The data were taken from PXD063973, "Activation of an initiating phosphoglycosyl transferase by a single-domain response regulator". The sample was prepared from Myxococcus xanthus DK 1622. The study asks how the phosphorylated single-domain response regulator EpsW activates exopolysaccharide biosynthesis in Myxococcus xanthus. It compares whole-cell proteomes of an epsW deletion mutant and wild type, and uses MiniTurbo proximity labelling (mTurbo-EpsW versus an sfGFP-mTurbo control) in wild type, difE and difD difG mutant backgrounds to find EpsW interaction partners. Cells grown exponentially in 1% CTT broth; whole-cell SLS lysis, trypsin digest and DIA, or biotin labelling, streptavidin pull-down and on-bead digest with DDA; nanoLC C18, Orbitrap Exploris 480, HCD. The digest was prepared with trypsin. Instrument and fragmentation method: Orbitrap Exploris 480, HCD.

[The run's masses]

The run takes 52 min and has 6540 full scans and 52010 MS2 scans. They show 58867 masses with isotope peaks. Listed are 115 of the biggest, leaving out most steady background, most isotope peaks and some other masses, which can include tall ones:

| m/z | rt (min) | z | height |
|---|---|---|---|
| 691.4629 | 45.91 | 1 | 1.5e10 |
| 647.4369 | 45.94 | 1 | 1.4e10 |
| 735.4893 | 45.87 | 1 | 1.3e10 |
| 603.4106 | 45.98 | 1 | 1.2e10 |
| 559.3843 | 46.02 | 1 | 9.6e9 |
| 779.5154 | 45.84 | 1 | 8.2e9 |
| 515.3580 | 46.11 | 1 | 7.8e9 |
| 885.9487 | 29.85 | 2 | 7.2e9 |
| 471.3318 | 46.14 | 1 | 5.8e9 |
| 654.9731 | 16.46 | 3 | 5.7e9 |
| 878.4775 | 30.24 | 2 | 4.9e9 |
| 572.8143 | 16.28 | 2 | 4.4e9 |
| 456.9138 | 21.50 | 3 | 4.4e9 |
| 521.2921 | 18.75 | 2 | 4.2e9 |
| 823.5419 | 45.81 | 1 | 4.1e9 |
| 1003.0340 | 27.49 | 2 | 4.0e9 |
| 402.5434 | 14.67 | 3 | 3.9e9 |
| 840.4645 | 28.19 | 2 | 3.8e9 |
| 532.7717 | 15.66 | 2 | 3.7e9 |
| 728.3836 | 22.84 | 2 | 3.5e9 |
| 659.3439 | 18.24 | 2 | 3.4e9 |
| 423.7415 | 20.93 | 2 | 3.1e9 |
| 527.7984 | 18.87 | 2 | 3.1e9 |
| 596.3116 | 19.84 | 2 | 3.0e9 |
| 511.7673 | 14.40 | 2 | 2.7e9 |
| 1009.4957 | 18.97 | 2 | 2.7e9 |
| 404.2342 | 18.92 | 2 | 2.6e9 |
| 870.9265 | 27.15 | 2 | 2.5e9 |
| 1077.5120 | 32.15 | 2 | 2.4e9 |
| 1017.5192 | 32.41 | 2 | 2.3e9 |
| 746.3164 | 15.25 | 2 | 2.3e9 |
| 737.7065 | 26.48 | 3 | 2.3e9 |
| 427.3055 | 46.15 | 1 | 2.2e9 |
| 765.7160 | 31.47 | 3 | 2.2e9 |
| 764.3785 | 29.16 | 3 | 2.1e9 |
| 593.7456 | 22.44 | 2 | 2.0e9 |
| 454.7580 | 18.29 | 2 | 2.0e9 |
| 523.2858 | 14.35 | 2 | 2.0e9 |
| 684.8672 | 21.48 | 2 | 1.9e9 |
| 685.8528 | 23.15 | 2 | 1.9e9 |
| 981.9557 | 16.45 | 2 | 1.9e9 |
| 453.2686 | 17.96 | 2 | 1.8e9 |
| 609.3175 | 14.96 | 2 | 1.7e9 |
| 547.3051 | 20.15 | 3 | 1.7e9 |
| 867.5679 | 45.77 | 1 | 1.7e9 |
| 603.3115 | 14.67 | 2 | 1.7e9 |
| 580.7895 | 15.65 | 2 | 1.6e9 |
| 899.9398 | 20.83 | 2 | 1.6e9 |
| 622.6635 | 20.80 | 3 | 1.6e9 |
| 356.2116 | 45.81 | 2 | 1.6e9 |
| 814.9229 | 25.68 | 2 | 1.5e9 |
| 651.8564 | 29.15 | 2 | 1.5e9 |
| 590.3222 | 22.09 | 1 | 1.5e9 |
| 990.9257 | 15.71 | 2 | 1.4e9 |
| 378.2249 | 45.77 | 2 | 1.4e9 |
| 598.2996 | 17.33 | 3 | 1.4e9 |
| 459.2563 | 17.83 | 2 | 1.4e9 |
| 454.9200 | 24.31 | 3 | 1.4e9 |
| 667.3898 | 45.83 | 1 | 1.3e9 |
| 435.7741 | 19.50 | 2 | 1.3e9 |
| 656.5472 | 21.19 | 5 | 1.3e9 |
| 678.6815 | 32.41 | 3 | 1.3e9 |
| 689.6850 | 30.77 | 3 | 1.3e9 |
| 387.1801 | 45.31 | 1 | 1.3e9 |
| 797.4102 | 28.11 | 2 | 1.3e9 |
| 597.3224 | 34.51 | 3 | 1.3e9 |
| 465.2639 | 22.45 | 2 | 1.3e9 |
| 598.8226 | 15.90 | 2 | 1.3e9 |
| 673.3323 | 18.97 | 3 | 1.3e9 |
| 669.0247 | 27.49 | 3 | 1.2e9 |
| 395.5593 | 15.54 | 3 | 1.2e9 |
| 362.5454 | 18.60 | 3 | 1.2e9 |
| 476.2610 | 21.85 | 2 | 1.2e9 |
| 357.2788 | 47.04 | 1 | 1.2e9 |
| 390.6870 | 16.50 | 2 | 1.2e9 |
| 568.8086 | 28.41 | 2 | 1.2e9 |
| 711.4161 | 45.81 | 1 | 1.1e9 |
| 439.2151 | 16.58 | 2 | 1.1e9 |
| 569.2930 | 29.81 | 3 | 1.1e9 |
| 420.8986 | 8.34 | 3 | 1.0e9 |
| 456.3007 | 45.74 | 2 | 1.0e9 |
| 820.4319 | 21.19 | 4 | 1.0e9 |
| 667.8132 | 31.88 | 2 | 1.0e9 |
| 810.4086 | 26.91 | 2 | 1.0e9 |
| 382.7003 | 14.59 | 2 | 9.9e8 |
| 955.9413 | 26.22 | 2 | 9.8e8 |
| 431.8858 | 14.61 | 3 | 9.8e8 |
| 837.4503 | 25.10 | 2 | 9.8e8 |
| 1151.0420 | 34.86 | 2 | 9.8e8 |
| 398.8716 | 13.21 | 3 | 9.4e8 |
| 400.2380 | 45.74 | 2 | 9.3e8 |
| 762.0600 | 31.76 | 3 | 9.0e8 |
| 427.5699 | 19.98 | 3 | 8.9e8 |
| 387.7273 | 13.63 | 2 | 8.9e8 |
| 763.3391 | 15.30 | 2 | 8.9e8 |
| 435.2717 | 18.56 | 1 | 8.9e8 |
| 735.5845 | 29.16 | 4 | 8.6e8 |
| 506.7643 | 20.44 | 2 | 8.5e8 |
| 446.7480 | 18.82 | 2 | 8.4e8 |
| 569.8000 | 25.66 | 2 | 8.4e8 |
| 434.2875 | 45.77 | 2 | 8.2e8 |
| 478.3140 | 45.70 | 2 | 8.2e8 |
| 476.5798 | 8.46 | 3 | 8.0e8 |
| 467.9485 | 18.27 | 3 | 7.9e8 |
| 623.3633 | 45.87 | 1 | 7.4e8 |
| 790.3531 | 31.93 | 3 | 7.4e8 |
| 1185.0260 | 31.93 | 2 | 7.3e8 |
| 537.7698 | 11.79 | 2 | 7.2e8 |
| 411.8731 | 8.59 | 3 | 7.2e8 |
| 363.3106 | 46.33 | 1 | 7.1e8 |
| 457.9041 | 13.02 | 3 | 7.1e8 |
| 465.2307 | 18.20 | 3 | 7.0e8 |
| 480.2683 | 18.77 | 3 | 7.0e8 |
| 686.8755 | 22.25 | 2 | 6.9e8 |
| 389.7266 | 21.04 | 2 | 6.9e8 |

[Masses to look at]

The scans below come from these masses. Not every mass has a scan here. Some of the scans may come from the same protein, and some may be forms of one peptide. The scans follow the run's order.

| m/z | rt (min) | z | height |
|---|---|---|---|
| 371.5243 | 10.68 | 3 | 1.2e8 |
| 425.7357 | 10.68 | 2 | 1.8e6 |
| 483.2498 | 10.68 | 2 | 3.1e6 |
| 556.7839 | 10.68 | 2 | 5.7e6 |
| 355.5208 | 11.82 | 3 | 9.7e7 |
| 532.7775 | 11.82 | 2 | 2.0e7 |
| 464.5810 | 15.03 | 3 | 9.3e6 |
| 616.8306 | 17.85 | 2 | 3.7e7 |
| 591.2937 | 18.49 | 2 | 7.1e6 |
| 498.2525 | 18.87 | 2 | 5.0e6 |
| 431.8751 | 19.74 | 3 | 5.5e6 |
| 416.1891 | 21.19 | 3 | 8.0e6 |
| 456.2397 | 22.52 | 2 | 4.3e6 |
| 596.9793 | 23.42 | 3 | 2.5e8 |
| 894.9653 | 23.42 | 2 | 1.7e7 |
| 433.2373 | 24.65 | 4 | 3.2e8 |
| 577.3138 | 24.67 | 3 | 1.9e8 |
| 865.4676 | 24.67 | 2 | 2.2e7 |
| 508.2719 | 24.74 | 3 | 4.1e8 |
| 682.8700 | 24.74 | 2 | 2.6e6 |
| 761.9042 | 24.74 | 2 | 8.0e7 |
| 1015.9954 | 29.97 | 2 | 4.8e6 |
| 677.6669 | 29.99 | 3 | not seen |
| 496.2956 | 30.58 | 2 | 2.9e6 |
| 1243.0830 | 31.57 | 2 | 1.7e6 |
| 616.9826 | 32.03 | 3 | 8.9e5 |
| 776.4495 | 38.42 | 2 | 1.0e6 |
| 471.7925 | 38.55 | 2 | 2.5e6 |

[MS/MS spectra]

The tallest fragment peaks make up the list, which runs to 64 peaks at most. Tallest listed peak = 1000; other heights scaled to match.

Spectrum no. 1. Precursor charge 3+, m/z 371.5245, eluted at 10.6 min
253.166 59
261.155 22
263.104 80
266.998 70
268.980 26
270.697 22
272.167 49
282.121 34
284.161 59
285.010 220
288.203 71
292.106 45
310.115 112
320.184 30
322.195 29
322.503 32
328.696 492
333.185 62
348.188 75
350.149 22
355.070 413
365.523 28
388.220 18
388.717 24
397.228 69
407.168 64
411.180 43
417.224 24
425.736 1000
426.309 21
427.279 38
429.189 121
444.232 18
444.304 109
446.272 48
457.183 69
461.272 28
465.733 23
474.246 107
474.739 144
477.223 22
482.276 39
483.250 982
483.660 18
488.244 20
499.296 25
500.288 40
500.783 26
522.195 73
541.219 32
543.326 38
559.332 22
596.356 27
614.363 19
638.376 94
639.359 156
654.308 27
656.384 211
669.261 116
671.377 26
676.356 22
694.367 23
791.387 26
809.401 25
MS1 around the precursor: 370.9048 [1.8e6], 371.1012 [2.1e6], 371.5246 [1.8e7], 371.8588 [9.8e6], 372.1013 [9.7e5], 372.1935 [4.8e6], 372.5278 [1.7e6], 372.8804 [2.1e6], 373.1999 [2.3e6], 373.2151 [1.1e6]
Best match: FDGHPDLRR, probability 0.99
Protein: NADH-quinone oxidoreductase subunit C (nuoC, A0A4Y6CT84)
Matched peaks: 425.736 is y7++, 483.250 is y8++, 328.696 is y5++, 656.384 is y5+, 639.359 is y5-NH3+, 474.739 is y8-NH3++, 429.189 is a4+, 669.261 is b6+, 310.115 is DGH internal, 444.304 is y3+, 474.246 is y8-H2O++, 638.376 is y5-H2O+, 263.104 is b2+, 397.228 is y6++, 457.183 is b4+, 407.168 is DGHP internal, 284.161 is y7+++, 482.276 is PDLR internal, 427.279 is y3-NH3+, 322.503 is y8+++, 320.184 is y5-NH3++, 365.523 is prec-H2O+++, 388.717 is y6-NH3++, 417.224 is y7-NH3++, 350.149 is HPD internal, 559.332 is y4+, 388.220 is y6-H2O++
Likely co-fragmented peptide: M[Oxidation]GHAGAIISGGK, charge 3, m/z 372.19; its peaks: 261.155 is y3+, 348.188 is y4+, 461.272 is y5+, 541.219 is b6+, 654.308 is b7+

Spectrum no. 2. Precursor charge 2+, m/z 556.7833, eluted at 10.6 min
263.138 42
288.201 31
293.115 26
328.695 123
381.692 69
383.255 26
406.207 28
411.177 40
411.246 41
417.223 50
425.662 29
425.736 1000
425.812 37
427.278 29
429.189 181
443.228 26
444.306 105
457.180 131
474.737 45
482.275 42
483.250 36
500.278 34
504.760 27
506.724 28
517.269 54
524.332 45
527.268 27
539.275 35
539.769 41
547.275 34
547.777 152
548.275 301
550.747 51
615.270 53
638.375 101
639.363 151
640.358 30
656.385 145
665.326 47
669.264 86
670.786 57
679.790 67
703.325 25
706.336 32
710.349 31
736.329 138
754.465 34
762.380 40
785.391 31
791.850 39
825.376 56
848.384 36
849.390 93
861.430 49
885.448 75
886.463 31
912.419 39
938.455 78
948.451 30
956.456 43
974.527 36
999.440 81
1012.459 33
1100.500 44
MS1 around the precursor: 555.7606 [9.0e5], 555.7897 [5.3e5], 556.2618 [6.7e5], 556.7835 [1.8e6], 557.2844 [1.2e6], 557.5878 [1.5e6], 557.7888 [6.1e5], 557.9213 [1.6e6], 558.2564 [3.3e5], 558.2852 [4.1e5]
Same neutral mass as scan 1, in a different charge state and at about the same time. Shared peaks include scan 1's b4+, b6+, y3+, y5+, y5++, y7++ and y8++.
Best match: FDGHPDLRR, probability 0.98
Protein: NADH-quinone oxidoreductase subunit C (nuoC, A0A4Y6CT84)
Matched peaks: 425.736 is y7++, 548.275 is prec-NH3++, 429.189 is a4+, 547.777 is prec-H2O++, 639.363 is y5-NH3+, 656.385 is y5+, 457.180 is b4+, 328.695 is y5++, 444.306 is y3+, 638.375 is y5-H2O+, 669.264 is b6+, 938.455 is b8+, 417.223 is y7-NH3++, 474.737 is y8-NH3++, 482.275 is PDLR internal, 483.250 is y8++, 427.278 is y3-NH3+

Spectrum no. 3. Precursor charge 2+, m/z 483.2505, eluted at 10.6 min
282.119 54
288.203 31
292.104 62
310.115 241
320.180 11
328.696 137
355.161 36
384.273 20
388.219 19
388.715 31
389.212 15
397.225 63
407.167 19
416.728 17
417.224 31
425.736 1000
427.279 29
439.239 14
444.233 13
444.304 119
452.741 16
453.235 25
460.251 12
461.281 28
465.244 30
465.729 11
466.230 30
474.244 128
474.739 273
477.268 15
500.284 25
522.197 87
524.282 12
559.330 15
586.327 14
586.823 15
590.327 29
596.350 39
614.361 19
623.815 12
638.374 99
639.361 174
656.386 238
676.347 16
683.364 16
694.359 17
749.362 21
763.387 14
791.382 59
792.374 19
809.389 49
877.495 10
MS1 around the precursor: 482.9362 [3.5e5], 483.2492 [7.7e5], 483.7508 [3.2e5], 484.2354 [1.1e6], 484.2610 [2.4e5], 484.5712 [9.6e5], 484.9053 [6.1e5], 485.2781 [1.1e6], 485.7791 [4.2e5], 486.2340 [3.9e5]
Against scan 1, the neutral mass is about 147.07 Da lighter. The two peak together, so the shorter may have broken off the longer in the ion source. Recurring here: scan 1's y3+, y4+, y5+, y5++, y6++ and y7++. Shifted by that mass: scan 1's b4+ to 310.115 (b3+ here), b6+ to 522.197 (b5+ here).
Best match: DGHPDLRR, probability 0.99
Protein: NADH-quinone oxidoreductase subunit C (nuoC, A0A4Y6CT84)
Matched peaks: 425.736 is y7++, 474.739 is prec-NH3++, 310.115 is b3+, 656.386 is y5+, 639.361 is y5-NH3+, 328.696 is y5++, 474.244 is prec-H2O++, 444.304 is y3+, 638.374 is y5-H2O+, 522.197 is b5+, 397.225 is y6++, 292.104 is b3-H2O+, 791.382 is b7+, 282.119 is a3+, 388.715 is y6-NH3++, 417.224 is y7-NH3++, 427.279 is y3-NH3+, 407.167 is b4+, 388.219 is y6-H2O++, 416.728 is y7-H2O++, 559.330 is y4+, 763.387 is a7+, 320.180 is y5-NH3++

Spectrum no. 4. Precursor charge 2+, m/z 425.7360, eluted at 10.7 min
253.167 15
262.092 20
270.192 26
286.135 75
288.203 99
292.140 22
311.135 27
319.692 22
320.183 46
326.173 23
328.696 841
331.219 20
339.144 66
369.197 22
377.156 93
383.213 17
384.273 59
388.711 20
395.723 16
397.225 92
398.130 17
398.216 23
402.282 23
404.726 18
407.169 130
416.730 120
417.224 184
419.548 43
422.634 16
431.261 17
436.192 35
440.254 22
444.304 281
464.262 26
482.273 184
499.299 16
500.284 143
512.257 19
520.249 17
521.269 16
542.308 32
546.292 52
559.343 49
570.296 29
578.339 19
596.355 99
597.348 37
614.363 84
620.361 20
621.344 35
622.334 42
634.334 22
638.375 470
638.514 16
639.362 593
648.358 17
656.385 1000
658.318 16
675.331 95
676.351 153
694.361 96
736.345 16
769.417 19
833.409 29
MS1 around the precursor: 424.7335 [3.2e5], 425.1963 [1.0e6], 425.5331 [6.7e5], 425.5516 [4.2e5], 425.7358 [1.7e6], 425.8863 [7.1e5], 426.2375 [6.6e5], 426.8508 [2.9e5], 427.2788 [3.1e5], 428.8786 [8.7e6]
Compared with scan 3, this peptide measures about 115.03 Da lighter. The two peak together, so the shorter may have broken off the longer in the ion source. Shared peaks include that scan's y3+, y5+, y5++ and y6++. Shifted by that mass: that scan's b4+ to 292.140 (b3+ here), b5+ to 407.169 (b4+ here), b7+ to 676.351 (b6+ here).
Best match: GHPDLRR, probability 0.98
Protein: NADH-quinone oxidoreductase subunit C (nuoC, A0A4Y6CT84)
Matched peaks: 656.385 is y5+, 328.696 is y5++, 639.362 is y5-NH3+, 638.375 is y5-H2O+, 444.304 is y3+, 482.273 is PDLR internal, 417.224 is prec-NH3++, 676.351 is b6+, 407.169 is b4+, 416.730 is prec-H2O++, 397.225 is y6++, 320.183 is y5-NH3++, 542.308 is y4-NH3+, 270.192 is LR internal, 326.173 is PDL internal, 319.692 is y5-H2O++, 292.140 is b3+, 331.219 is y2+, 388.711 is y6-NH3++, 648.358 is a6+, 520.249 is b5+

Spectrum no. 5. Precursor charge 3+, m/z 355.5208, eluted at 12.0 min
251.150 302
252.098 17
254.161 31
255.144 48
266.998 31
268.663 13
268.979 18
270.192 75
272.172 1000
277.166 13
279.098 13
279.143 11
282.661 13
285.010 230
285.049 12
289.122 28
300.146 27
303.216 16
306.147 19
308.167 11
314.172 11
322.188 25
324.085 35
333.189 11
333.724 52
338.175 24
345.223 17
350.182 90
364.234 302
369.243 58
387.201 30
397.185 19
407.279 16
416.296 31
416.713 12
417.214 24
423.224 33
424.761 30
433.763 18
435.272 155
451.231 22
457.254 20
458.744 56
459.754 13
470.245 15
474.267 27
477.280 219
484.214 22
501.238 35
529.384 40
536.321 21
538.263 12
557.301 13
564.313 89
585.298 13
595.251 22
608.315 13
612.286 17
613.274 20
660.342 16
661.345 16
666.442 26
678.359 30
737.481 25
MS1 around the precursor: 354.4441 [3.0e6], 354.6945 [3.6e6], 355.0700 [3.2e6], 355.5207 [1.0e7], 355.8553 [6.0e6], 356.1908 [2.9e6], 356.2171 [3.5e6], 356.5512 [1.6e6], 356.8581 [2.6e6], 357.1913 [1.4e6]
Best match: LHLAENDPR, probability 0.99
Protein: NADH-quinone oxidoreductase subunit C (nuoC, A0A4Y6CT84)
Matched peaks: 272.172 is y2+, 364.234 is b3+, 251.150 is b2+, 435.272 is b4+, 564.313 is b5+, 255.144 is y2-NH3+, 501.238 is y4+, 254.161 is y2-H2O+, 387.201 is y3+, 678.359 is b6+, 322.188 is HLA internal, 451.231 is HLAE internal, 484.214 is y4-NH3+, 536.321 is a5+, 660.342 is b6-H2O+, 407.279 is a4+, 282.661 is b5++, 314.172 is LAE internal
Likely co-fragmented peptide: ISEAHLLKR, charge 3, m/z 356.22; its peaks: 303.216 is y2+, 416.296 is y3+, 529.384 is y4+, 538.263 is b5+, 666.442 is y5+, 737.481 is y6+

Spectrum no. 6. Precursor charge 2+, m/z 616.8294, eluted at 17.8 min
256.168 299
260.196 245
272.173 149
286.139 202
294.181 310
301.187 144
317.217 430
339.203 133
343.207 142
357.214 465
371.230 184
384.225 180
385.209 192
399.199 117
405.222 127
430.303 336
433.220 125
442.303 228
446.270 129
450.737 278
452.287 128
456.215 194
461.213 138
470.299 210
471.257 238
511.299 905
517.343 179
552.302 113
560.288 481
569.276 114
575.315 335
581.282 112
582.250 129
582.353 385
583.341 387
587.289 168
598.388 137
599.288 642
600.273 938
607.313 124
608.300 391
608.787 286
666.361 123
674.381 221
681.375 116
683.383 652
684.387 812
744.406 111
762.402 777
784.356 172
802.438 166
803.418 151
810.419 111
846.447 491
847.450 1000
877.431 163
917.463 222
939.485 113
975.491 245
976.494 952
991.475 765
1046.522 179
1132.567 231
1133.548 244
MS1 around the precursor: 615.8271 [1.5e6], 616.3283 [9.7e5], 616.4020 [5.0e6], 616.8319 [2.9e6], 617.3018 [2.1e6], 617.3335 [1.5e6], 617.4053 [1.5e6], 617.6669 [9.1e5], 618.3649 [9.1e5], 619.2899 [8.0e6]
Best match: LKNDPELEFK, probability 0.99
Protein: NADH-quinone oxidoreductase subunit C (nuoC, A0A4Y6CT84)
Matched peaks: 762.402 is y6+, 991.475 is y8+, 560.288 is y9++, 294.181 is y2+, 471.257 is b4+, 877.431 is y7+, 339.203 is b3-NH3+, 939.485 is b8+

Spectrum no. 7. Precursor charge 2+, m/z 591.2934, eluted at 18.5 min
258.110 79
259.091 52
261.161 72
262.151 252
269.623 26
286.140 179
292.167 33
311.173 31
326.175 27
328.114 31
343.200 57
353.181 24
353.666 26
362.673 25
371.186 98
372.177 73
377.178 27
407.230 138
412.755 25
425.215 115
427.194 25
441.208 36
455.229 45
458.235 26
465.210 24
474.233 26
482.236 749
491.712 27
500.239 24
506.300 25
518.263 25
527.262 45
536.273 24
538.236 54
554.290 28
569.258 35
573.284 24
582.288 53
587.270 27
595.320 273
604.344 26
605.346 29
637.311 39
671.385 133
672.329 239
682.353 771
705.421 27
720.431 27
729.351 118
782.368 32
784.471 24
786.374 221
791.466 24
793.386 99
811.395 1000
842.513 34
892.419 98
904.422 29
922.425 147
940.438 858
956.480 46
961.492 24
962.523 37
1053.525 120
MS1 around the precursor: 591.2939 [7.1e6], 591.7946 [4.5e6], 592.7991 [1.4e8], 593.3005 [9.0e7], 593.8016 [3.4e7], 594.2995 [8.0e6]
Best match: GALEESIGYSR, probability 0.99
Protein: Cyclohex-1-ene-1-carbonyl-CoA dehydrogenase (HNV28_13065, A0A7Y4MR75)
Matched peaks: 811.395 is y7+, 940.438 is y8+, 682.353 is y6+, 482.236 is y4+, 595.320 is y5+, 262.151 is y2+, 922.425 is y8-H2O+, 1053.525 is y9+, 425.215 is y3+, 793.386 is y7-H2O+, 372.177 is LEE internal, 582.288 is prec-H2O++, 259.091 is EE internal, 527.262 is y9++, 569.258 is b6-H2O+, 587.270 is b6+, 518.263 is y9-H2O++, 465.210 is y4-NH3+, 353.181 is b4-H2O+, 500.239 is b5+
Likely co-fragmented peptide: RHDEVSEEATLVPYK, charge 3, m/z 591.63; its peaks: 407.230 is y3+, 506.300 is y4+, 538.236 is b4+, 720.431 is y6+, 791.466 is y7+

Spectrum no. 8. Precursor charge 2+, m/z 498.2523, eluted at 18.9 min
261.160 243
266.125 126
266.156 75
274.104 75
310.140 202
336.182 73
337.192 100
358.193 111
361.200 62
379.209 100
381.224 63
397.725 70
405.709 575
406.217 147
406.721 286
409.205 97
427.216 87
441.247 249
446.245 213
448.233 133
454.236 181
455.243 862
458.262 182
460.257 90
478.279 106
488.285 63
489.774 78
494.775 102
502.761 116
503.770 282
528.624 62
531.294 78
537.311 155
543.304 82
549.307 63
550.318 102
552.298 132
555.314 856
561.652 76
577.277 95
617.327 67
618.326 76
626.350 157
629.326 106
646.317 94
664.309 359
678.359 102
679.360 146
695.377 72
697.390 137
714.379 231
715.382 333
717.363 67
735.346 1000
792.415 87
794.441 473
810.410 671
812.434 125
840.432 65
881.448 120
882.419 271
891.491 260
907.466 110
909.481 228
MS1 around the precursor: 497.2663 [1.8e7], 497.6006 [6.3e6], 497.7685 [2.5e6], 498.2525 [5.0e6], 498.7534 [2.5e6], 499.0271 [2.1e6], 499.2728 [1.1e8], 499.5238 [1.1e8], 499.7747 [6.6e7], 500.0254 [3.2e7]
Best match: LFASEAAMR, probability 0.99
Protein: Cyclohex-1-ene-1-carbonyl-CoA dehydrogenase (HNV28_13065, A0A7Y4MR75)
Matched peaks: 735.346 is y7+, 664.309 is y6+, 882.419 is y8+, 261.160 is b2+, 448.233 is y4+, 577.277 is y5+
Likely co-fragmented peptide: HQLVAEPPEELAR, charge 3, m/z 496.93; its peaks: 266.125 is b2+, 379.209 is b3+, 478.279 is b4+, 488.285 is y4+, 617.327 is y5+, 678.359 is b6+, 714.379 is y6+

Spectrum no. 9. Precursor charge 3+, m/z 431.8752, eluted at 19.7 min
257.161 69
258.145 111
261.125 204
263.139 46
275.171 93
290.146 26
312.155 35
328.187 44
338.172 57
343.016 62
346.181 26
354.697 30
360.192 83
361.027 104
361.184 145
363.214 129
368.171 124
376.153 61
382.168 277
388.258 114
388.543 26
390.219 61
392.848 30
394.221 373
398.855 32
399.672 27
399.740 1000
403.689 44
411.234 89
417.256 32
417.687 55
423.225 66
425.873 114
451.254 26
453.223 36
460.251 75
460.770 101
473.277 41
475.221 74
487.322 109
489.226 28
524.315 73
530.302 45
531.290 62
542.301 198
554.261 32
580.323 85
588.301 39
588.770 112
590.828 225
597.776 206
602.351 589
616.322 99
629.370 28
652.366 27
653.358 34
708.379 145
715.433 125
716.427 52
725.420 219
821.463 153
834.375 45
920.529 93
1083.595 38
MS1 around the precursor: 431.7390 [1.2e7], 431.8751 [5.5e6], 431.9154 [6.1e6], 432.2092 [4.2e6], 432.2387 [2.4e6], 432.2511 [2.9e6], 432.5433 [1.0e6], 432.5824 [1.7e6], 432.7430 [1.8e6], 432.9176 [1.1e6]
Best match: VSAQLPEAVADR with a calcium ion in place of two protons (+37.947 Da); the site is not settled, probability 0.40
Protein: NADH-quinone oxidoreductase subunit C (nuoC, A0A4Y6CT84), if the peptide is right
Matched peaks: 597.776 is y11++, 361.184 is y3+, 425.873 is prec-H2O+++, 588.770 is y11-H2O++, 258.145 is b3+, 460.251 is y4+, 531.290 is y5+, 834.375 is b8+, 398.855 is y11+++, 554.261 is y10++, 290.146 is y2+

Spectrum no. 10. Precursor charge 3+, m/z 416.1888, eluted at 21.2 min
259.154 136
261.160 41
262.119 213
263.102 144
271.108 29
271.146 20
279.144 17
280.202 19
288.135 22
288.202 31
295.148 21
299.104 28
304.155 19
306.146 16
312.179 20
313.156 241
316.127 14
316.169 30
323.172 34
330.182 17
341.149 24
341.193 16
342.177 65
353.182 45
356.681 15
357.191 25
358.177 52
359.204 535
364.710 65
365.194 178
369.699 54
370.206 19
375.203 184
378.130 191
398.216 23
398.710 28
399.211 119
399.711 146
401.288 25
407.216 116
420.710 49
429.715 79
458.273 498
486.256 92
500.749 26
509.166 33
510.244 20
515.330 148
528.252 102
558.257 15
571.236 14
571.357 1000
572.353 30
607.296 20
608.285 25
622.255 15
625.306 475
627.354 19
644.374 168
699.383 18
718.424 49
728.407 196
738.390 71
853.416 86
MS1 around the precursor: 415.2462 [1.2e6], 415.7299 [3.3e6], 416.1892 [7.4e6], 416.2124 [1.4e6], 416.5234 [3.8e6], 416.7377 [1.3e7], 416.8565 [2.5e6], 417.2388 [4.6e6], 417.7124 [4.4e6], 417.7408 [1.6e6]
Best match: MDFDLPESHR, probability 0.99
Protein: Cyclohex-1-ene-1-carbonyl-CoA dehydrogenase (HNV28_13065, A0A7Y4MR75)
Matched peaks: 625.306 is y5+, 313.156 is y5++, 378.130 is DFD internal, 399.211 is y3+, 528.252 is y4+, 853.416 is y7+, 738.390 is y6+, 369.699 is y6++, 509.166 is b4+, 500.749 is y8++, 608.285 is y5-NH3+, 295.148 is y2-NH3+, 607.296 is y5-H2O+, 312.179 is y2+, 510.244 is y4-H2O+, 304.155 is y5-H2O++, 622.255 is b5+, 558.257 is y9++
Likely co-fragmented peptide: NFLVPSR, charge 2, m/z 416.74; its peaks: 262.119 is b2+, 359.204 is y3+, 375.203 is b3+, 458.273 is y4+, 571.357 is y5+, 718.424 is y6+

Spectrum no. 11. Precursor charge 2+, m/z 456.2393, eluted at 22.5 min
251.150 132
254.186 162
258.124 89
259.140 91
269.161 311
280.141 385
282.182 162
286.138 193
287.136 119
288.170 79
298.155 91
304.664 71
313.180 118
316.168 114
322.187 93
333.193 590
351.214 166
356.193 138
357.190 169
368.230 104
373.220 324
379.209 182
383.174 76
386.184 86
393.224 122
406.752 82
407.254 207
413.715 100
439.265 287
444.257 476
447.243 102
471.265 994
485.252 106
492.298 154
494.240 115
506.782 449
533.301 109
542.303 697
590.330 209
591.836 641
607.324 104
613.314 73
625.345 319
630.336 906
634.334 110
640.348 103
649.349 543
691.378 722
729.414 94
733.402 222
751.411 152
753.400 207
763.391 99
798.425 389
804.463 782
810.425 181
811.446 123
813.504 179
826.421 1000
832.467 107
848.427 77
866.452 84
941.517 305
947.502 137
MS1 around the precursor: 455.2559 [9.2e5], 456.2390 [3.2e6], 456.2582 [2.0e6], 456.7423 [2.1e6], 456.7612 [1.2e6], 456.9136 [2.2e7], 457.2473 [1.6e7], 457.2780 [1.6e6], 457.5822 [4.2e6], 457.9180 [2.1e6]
Best match: TGGAWAVIH, probability 0.90
Protein: NADH-quinone oxidoreductase subunit C (nuoC, A0A4Y6CT84)
Matched peaks: 625.345 is y5+, 269.161 is y2+, 439.265 is y4+, 753.400 is y7+, 810.425 is y8+, 251.150 is y2-H2O+, 287.136 is b4+, 313.180 is y5++, 368.230 is y3+, 259.140 is a4+

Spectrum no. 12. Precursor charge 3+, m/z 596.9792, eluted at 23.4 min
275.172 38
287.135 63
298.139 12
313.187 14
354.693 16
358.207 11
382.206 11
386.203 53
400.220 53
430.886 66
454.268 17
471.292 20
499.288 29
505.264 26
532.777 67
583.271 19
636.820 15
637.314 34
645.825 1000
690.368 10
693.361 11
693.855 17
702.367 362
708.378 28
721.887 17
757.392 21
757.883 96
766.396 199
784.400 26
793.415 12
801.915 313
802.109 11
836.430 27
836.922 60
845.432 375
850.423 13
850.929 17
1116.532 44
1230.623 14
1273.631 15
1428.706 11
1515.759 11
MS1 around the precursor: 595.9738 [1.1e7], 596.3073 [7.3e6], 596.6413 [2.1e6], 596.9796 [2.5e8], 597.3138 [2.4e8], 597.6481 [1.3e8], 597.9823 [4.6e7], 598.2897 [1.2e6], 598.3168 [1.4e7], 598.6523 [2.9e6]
Best match: VSAQLPEAVADRYVDR, probability 0.90
Protein: NADH-quinone oxidoreductase subunit C (nuoC, A0A4Y6CT84)
Matched peaks: 645.825 is y11++, 845.432 is y15++, 702.367 is y12++, 801.915 is y14++, 766.396 is y13++, 757.883 is y13-NH3++, 532.777 is y9++, 287.135 is SAQ internal, 836.922 is y15-NH3++, 400.220 is SAQL internal, 386.203 is b4+, 637.314 is y11-NH3++, 499.288 is b5+, 708.378 is y5+, 836.430 is y15-H2O++, 757.392 is y13-H2O++, 471.292 is a5+, 583.271 is PEAVAD internal, 693.855 is y12-NH3++, 354.693 is y5++, 636.820 is y11-H2O++, 313.187 is AQL internal, 298.139 is PEA internal, 358.207 is a4+, 693.361 is y12-H2O++, 690.368 is y5-H2O+

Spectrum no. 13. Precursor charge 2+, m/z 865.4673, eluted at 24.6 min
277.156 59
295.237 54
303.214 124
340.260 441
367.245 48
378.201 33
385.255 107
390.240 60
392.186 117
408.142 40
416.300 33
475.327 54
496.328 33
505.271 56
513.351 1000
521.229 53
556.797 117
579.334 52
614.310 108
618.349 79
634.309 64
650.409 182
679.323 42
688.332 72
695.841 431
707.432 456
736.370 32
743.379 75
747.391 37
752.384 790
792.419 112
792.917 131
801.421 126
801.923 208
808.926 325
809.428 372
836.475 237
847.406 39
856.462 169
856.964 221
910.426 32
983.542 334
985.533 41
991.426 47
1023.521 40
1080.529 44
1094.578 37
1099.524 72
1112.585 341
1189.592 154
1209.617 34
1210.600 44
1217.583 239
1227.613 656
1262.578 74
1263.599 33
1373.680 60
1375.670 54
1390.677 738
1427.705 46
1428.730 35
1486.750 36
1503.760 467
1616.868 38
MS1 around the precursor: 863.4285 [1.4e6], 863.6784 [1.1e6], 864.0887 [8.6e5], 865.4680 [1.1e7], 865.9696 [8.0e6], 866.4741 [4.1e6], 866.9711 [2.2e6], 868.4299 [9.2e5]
Best match: ILLYDEFEGHPLRK, probability 0.99
Protein: NADH-quinone oxidoreductase subunit C (nuoC, A0A4Y6CT84)
Matched peaks: 513.351 is y4+, 752.384 is y12++, 1390.677 is y11+, 1227.613 is y10+, 1503.760 is y12+, 707.432 is y6+, 340.260 is b3+, 695.841 is y11++, 809.428 is y13++ isotope, 1112.585 is y9+, 983.542 is y8+, 808.926 is y13++, 1217.583 is b10+, 836.475 is y7+, 856.964 is prec-H2O++ isotope, 650.409 is y5+, 856.462 is prec-H2O++, 1189.592 is a10+, 792.917 is b13++ isotope, 303.214 is y2+, 556.797 is y9++, 792.419 is b13++, 614.310 is y10++, 618.349 is b5+, 743.379 is y12-H2O++, 390.240 is LLY internal, 277.156 is LY internal, 521.229 is LYDE internal, 367.245 is PLR internal, 1080.529 is b9+, 408.142 is YDE internal, 747.391 is b6+, 1094.578 is y9-H2O+, 496.328 is y4-NH3+, 416.300 is y3+

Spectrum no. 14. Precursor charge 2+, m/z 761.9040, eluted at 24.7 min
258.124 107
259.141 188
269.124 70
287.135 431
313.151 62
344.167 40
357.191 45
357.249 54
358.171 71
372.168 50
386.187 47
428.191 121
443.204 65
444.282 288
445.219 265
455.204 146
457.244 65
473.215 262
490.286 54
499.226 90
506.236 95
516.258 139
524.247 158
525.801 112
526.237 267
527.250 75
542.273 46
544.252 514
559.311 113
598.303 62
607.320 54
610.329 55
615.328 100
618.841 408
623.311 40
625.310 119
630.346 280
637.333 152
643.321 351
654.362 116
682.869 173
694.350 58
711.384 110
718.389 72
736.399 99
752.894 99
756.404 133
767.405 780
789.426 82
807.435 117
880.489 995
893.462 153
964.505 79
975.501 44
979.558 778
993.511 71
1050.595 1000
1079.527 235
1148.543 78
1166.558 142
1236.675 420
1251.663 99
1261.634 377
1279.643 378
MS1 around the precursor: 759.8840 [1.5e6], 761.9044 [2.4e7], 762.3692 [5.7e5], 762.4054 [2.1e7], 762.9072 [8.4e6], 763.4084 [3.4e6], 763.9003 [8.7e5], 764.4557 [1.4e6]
Compared with scan 11, the neutral mass is about 611.33 Da heavier. Recurring here: scan 11's b4+. Shifted by that mass, divided by the ion's charge: that scan's y2+ to 880.489 (y8+ here), y3+ to 979.558 (y9+ here), y4+ to 1050.595 (y10+ here), y5+ to 1236.675 (y11+ here), y5++ to 618.841 (y11++ here).
Best match: TGGAWAVIHADSLPK, probability 0.99
Protein: NADH-quinone oxidoreductase subunit C (nuoC, A0A4Y6CT84)
Matched peaks: 1050.595 is y10+, 880.489 is y8+, 767.405 is y7+, 979.558 is y9+, 544.252 is b6+, 287.135 is b4+, 1236.675 is y11+, 618.841 is y11++, 1279.643 is b13+, 1261.634 is b13-H2O+, 643.321 is b7+, 444.282 is y4+, 630.346 is y6+, 526.237 is b6-H2O+, 445.219 is a5+, 473.215 is b5+, 1079.527 is b11+, 259.141 is a4+, 682.869 is y13++, 893.462 is b9+, 455.204 is b5-H2O+, 1166.558 is b12+, 516.258 is a6+, 756.404 is b8+, 625.310 is b7-H2O+, 654.362 is y12++, 559.311 is y5+, 525.801 is y10++, 711.384 is y14++, 258.124 is AW internal, 615.328 is a7+, 752.894 is prec-H2O++, 964.505 is b10+, 1148.543 is b12-H2O+, 269.124 is b4-H2O+, 610.329 is y11-NH3++, 490.286 is y9++, 357.249 is y3+, 372.168 is GGAW internal, 357.191 is WAV internal

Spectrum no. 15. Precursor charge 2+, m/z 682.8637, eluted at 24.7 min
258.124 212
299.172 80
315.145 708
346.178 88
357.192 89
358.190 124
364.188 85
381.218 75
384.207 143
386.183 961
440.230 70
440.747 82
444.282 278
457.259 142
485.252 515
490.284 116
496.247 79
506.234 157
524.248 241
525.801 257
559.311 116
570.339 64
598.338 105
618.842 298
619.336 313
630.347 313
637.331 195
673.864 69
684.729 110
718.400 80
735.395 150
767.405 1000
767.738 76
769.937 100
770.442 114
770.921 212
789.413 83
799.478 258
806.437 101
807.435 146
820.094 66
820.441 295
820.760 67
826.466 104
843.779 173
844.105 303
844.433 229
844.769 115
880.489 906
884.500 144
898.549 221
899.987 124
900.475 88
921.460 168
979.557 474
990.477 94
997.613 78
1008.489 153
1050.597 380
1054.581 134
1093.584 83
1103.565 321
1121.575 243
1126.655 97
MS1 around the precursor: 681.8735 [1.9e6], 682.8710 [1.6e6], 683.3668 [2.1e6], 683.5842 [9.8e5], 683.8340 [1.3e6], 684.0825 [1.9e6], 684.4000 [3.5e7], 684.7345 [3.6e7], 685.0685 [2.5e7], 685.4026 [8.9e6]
Compared with scan 14, the neutral mass is about 158.08 Da lighter. The two peak together, so the shorter may have broken off the longer in the ion source. The peaks in common include scan 14's y6+, y7+, y8+, y9+, y9++, y10+, y10++ and y11++. Shifted by that mass: scan 14's b7+ to 485.252 (b5+ here), b9+ to 735.395 (b7+ here), b10+ to 806.437 (b8+ here), b11+ to 921.460 (b9+ here), b12+ to 1008.489 (b10+ here).
Best match: GAWAVIHADSLPK, probability 0.90
Protein: NADH-quinone oxidoreductase subunit C (nuoC, A0A4Y6CT84)
Matched peaks: 767.405 is y7+, 386.183 is b4+, 880.489 is y8+, 315.145 is b3+, 485.252 is b5+, 979.557 is y9+, 1050.597 is y10+, 1103.565 is b11-H2O+, 630.347 is y6+, 618.842 is y11++, 444.282 is y4+, 525.801 is y10++, 1121.575 is b11+, 258.124 is AW internal, 921.460 is b9+, 1008.489 is b10+, 735.395 is b7+, 384.207 is y7++, 457.259 is a5+, 358.190 is a4+, 559.311 is y5+, 490.284 is y9++, 598.338 is b6+, 806.437 is b8+, 990.477 is b10-H2O+, 357.192 is WAV internal, 1093.584 is a11+, 440.747 is y8++, 673.864 is prec-H2O++, 570.339 is a6+

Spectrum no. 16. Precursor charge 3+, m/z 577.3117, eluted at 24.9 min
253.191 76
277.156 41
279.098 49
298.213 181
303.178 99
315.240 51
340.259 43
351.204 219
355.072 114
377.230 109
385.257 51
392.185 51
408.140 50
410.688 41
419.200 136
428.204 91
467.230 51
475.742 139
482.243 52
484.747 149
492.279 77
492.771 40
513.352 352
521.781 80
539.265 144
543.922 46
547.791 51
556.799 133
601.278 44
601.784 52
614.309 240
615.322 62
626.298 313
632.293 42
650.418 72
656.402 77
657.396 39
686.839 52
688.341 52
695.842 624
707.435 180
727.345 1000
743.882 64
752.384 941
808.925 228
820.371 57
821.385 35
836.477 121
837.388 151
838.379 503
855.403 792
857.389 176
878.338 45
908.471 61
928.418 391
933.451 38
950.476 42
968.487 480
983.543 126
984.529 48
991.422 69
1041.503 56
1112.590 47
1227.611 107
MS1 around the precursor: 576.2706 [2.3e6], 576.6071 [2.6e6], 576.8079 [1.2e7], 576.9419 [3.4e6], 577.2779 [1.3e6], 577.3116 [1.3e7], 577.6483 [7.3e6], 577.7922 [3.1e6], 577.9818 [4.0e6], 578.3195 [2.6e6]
Same neutral mass as scan 13, at another charge and at about the same time. Recurring here: that scan's y8+, y9+, y9++, y10+, y10++, y11++, y12++ and y13++.
Best match: ILLYDEFEGHPLRK, probability 0.99
Protein: NADH-quinone oxidoreductase subunit C (nuoC, A0A4Y6CT84)
Matched peaks: 752.384 is y12++, 695.842 is y11++, 513.352 is y4+, 614.309 is y10++, 808.925 is y13++, 707.435 is y6+, 556.799 is y9++, 983.543 is y8+, 836.477 is y7+, 1227.611 is y10+, 492.279 is y8++, 650.418 is y5+, 686.839 is y11-H2O++, 392.185 is LYD internal, 547.791 is y9-H2O++, 408.140 is YDE internal, 1112.590 is y9+, 340.259 is b3+

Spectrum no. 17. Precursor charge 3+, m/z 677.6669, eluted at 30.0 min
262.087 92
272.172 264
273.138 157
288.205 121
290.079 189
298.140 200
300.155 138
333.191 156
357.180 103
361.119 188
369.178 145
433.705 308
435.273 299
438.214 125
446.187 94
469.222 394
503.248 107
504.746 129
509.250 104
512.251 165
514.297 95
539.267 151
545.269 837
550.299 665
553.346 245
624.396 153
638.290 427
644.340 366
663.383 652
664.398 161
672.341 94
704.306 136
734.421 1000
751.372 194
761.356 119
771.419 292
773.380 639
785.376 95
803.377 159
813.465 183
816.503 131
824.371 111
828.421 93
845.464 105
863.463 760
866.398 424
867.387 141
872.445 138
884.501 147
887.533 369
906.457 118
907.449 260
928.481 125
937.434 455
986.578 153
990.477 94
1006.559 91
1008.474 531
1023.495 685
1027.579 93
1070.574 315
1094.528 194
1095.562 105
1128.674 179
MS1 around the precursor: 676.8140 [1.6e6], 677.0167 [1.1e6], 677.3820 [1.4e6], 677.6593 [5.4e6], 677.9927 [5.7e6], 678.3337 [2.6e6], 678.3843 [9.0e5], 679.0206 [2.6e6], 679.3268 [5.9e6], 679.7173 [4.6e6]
Best match: SSDTAELVLENVEVPDSAR, probability 0.90
Protein: Cyclohex-1-ene-1-carbonyl-CoA dehydrogenase (HNV28_13065, A0A7Y4MR75)
Matched peaks: 545.269 is y5+, 773.380 is y7+, 644.340 is y6+, 803.377 is b8+, 273.138 is y5++, 333.191 is y3+, 872.445 is y8+, 704.306 is b7+, 785.376 is b8-H2O+

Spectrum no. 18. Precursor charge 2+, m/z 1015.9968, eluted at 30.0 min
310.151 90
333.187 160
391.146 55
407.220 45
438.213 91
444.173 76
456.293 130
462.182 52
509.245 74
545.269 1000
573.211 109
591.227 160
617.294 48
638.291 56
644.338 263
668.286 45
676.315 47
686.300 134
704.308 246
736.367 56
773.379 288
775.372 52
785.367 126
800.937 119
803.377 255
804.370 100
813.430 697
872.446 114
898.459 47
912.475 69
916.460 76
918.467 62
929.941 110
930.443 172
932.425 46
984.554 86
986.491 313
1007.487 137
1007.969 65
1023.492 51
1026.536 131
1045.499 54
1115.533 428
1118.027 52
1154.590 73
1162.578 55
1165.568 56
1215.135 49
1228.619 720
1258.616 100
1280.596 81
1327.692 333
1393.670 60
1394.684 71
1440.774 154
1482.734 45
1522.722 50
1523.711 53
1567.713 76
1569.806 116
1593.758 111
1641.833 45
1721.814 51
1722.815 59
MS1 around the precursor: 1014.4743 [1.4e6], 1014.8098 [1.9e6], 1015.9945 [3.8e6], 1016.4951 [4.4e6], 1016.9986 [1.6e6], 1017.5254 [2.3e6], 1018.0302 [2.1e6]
Same neutral mass as scan 17, in a different charge state and at about the same time. Shared peaks include scan 17's b7+, b8+, y3+, y5+, y6+, y7+ and y8+.
Best match: SSDTAELVLENVEVPDSAR, probability 0.99
Protein: Cyclohex-1-ene-1-carbonyl-CoA dehydrogenase (HNV28_13065, A0A7Y4MR75)
Matched peaks: 545.269 is y5+, 1228.619 is y11+, 1115.533 is y10+, 1327.692 is y12+, 986.491 is y9+, 773.379 is y7+, 644.338 is y6+, 803.377 is b8+, 704.308 is b7+, 333.187 is y3+, 591.227 is b6+, 1440.774 is y13+, 1007.487 is prec-NH3++, 686.300 is b7-H2O+, 785.367 is b8-H2O+, 1569.806 is y14+, 872.446 is y8+, 573.211 is b6-H2O+, 1258.616 is b12+, 916.460 is b9+, 444.173 is b5-H2O+, 391.146 is b4+, 1045.499 is b10+, 462.182 is b5+, 676.315 is a7+, 898.459 is b9-H2O+
Likely co-fragmented peptide: TAHQAEIDAAC[Carbamidomethyl]EAIDFIR, charge 2, m/z 1015.98; its peaks: 310.151 is b3+, 509.245 is b5+, 638.291 is b6+, 1023.492 is y8+, 1165.568 is y10+, 1280.596 is y11+, 1393.670 is y12+, 1522.722 is y13+, 1593.758 is y14+, 1721.814 is y15+

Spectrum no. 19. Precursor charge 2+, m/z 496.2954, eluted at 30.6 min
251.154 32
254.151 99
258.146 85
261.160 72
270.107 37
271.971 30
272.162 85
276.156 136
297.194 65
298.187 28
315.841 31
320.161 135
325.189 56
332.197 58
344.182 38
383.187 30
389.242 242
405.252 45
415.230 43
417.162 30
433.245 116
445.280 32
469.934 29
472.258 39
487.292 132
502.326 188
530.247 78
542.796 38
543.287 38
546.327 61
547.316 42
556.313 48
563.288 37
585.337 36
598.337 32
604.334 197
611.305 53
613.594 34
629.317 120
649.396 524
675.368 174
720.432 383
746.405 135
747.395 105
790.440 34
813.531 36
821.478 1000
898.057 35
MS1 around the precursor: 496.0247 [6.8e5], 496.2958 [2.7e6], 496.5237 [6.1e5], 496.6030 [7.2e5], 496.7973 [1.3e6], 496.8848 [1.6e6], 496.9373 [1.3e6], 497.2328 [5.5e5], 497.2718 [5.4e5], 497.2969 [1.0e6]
Best match: GITAFLLEK, probability 0.99
Protein: Cyclohex-1-ene-1-carbonyl-CoA dehydrogenase (HNV28_13065, A0A7Y4MR75)
Matched peaks: 821.478 is y7+, 649.396 is y5+, 720.432 is y6+, 389.242 is y3+, 502.326 is y4+, 276.156 is y2+, 320.161 is TAF internal, 487.292 is prec-H2O++, 433.245 is ITAF internal, 254.151 is b3-H2O+, 258.146 is y2-H2O+, 272.162 is b3+, 261.160 is FL internal, 332.197 is AFL internal, 325.189 is b4-H2O+, 472.258 is b5-H2O+, 585.337 is b6-H2O+, 445.280 is AFLL internal

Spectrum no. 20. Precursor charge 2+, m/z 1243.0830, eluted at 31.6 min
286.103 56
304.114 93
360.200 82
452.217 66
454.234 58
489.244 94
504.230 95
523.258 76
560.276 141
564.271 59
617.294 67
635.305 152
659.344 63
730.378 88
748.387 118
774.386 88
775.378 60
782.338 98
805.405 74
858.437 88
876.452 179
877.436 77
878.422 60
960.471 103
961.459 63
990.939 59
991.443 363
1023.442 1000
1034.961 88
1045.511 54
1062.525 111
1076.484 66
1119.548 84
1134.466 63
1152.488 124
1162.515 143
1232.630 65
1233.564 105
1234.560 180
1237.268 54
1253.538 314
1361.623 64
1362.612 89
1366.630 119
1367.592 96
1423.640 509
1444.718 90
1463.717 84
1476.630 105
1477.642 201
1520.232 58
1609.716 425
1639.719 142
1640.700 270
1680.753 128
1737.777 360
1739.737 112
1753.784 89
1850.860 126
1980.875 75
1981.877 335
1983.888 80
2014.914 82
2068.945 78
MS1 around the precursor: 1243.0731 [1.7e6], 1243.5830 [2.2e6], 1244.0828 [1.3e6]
Best match: LATGEYLGAWGLTEPGSGSDASSMK, probability 0.99
Protein: Cyclohex-1-ene-1-carbonyl-CoA dehydrogenase (HNV28_13065, A0A7Y4MR75)
Matched peaks: 1023.442 is y11+, 1423.640 is y15+, 1609.716 is y16+, 1737.777 is y18+, 1253.538 is y13+, 1234.560 is prec-NH3++, 876.452 is b9+, 635.305 is b6+, 1680.753 is y17+, 1850.860 is y19+, 1152.488 is y12+, 1366.630 is y14+, 748.387 is b7+, 1062.525 is b10+, 782.338 is y8+, 1444.718 is b14-H2O+, 858.437 is b9-H2O+, 730.378 is b7-H2O+, 1119.548 is b11+, 523.258 is y5+, 805.405 is b8+, 617.294 is b6-H2O+, 452.217 is y4+, 1232.630 is b12+, 1134.466 is y12-H2O+, 454.234 is b5-H2O+
Likely co-fragmented peptide: SDTLSPMLYDQASDWDVAEANR, charge 2, m/z 1242.55; its peaks: 304.114 is b3+, 360.200 is y3+, 489.244 is y4+, 504.230 is b5+, 560.276 is y5+, 659.344 is y6+, 1162.515 is y10+, 1476.630 is y13+, 1980.875 is y17+

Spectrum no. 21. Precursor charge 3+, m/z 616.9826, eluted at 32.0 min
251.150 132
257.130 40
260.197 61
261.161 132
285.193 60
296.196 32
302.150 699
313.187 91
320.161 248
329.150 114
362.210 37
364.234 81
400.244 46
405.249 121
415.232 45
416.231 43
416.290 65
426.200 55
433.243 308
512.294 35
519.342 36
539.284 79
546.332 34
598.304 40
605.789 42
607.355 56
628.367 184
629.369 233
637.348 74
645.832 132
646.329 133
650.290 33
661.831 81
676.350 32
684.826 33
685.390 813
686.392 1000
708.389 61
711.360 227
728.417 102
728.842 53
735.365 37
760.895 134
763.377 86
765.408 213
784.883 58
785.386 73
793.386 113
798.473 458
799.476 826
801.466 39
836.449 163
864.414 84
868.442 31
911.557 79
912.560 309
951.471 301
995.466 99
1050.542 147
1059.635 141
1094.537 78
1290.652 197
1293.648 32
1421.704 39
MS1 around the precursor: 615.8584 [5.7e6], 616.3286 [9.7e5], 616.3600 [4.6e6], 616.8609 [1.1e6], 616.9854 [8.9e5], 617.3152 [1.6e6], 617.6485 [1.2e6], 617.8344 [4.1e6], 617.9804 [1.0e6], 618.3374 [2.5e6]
Best match: LHLAENDPRFEVVYF, probability 0.85
Protein: NADH-quinone oxidoreductase subunit C (nuoC, A0A4Y6CT84)
Matched peaks: 711.360 is b12++, 760.895 is b13++, 251.150 is b2+, 329.150 is y2+, 793.386 is b7+, 364.234 is b3+, 661.831 is b11++, 785.386 is y6-H2O+, 1421.704 is b12+

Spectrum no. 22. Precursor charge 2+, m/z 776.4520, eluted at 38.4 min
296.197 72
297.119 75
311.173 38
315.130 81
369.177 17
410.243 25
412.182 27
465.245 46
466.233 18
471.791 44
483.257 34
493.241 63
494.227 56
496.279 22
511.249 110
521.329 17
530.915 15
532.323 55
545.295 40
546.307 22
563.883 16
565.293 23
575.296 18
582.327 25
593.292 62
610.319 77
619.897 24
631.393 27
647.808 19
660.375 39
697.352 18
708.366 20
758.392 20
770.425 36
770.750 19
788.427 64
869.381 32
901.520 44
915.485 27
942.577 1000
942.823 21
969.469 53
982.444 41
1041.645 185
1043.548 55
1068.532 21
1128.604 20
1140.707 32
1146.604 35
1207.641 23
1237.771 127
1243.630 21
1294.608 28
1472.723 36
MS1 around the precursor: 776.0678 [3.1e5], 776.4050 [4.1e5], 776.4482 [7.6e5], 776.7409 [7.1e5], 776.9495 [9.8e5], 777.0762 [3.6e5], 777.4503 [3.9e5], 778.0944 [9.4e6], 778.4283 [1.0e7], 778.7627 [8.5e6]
Best match: EANPVVPTLVPLFR, probability 0.90
Protein: NADH-quinone oxidoreductase subunit C (nuoC, A0A4Y6CT84)
Matched peaks: 942.577 is y8+, 1041.645 is y9+, 1237.771 is y11+, 511.249 is b5+, 315.130 is b3+, 610.319 is b6+, 297.119 is b3-H2O+, 296.197 is PVV internal, 493.241 is b5-H2O+, 593.292 is b6-NH3+, 494.227 is b5-NH3+, 532.323 is y4+, 471.791 is y8++, 311.173 is NPV internal, 483.257 is a5+, 1140.707 is y10+, 412.182 is b4+, 631.393 is y5+, 582.327 is a6+, 410.243 is NPVV internal, 521.329 is y9++

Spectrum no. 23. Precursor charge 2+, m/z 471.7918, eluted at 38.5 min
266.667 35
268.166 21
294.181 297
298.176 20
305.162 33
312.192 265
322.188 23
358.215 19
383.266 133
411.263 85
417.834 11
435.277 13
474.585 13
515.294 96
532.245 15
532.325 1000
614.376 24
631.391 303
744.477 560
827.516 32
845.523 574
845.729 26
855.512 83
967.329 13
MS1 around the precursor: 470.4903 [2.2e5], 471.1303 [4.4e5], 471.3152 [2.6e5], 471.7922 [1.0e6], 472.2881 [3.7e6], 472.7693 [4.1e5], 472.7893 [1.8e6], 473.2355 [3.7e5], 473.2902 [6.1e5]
Best match: PTLVPLFR, probability 0.99
Protein: NADH-quinone oxidoreductase subunit C (nuoC, A0A4Y6CT84)
Matched peaks: 532.325 is y4+, 845.523 is y7+, 744.477 is y6+, 631.391 is y5+, 294.181 is b3-H2O+, 312.192 is b3+, 383.266 is a4+, 515.294 is y4-NH3+, 411.263 is b4+, 266.667 is y4++, 305.162 is y2-NH3+, 827.516 is y7-H2O+, 322.188 is y2+, 358.215 is PLF internal, 435.277 is y3+

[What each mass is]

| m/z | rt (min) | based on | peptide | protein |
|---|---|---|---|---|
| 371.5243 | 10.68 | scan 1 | FDGHPDLRR | nuoC |
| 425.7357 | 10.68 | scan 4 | GHPDLRR | nuoC |
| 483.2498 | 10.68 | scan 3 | DGHPDLRR | nuoC |
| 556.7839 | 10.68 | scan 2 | FDGHPDLRR | nuoC |
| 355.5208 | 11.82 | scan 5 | LHLAENDPR | nuoC |
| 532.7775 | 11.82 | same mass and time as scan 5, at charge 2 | LHLAENDPR | nuoC |
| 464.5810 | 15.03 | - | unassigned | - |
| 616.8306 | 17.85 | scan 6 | LKNDPELEFK | nuoC |
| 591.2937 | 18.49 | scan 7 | GALEESIGYSR | Cyclohex-1-ene-1-carbonyl-CoA dehydrogenase (A0A7Y4MR75) |
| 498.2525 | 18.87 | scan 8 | LFASEAAMR | Cyclohex-1-ene-1-carbonyl-CoA dehydrogenase (A0A7Y4MR75) |
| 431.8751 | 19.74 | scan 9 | VSAQLPEAVADR with a calcium ion in place of two protons (+37.947 Da) (unlocalised) (only a guess) | nuoC, if the peptide is right |
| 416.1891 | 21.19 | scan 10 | MDFDLPESHR | Cyclohex-1-ene-1-carbonyl-CoA dehydrogenase (A0A7Y4MR75) |
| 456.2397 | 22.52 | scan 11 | TGGAWAVIH | nuoC |
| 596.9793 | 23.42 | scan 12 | VSAQLPEAVADRYVDR | nuoC |
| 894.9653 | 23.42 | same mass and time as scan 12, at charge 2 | VSAQLPEAVADRYVDR | nuoC |
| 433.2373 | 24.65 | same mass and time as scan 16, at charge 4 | ILLYDEFEGHPLRK | nuoC |
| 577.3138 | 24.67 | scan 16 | ILLYDEFEGHPLRK | nuoC |
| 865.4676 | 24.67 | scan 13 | ILLYDEFEGHPLRK | nuoC |
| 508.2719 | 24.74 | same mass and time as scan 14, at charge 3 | TGGAWAVIHADSLPK | nuoC |
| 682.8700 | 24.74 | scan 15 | GAWAVIHADSLPK | nuoC |
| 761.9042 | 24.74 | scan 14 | TGGAWAVIHADSLPK | nuoC |
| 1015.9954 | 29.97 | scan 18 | SSDTAELVLENVEVPDSAR | Cyclohex-1-ene-1-carbonyl-CoA dehydrogenase (A0A7Y4MR75) |
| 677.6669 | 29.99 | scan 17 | SSDTAELVLENVEVPDSAR | Cyclohex-1-ene-1-carbonyl-CoA dehydrogenase (A0A7Y4MR75) |
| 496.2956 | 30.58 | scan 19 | GITAFLLEK | Cyclohex-1-ene-1-carbonyl-CoA dehydrogenase (A0A7Y4MR75) |
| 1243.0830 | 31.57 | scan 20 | LATGEYLGAWGLTEPGSGSDASSMK | Cyclohex-1-ene-1-carbonyl-CoA dehydrogenase (A0A7Y4MR75) |
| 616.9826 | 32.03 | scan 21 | LHLAENDPRFEVVYF | nuoC |
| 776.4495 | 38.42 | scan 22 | EANPVVPTLVPLFR | nuoC |
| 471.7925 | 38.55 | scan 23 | PTLVPLFR | nuoC |

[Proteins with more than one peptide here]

- Scans 1, 2, 3, 4, 5, 6, 11, 12, 13, 14, 15, 16, 21, 22 and 23: 13 peptides of NADH-quinone oxidoreductase subunit C (nuoC, A0A4Y6CT84). These scans cover residues 4-34, 39-48, 59-73, 91-104 and 121-143 of its 172 residues. Scan 9 may belong here too.
- Scans 7, 8, 10, 17, 18, 19 and 20: 6 peptides of Cyclohex-1-ene-1-carbonyl-CoA dehydrogenase (HNV28_13065, A0A7Y4MR75). These scans cover residues 1-10, 114-138, 180-188, 206-224, 256-266 and 321-329 of its 381 residues.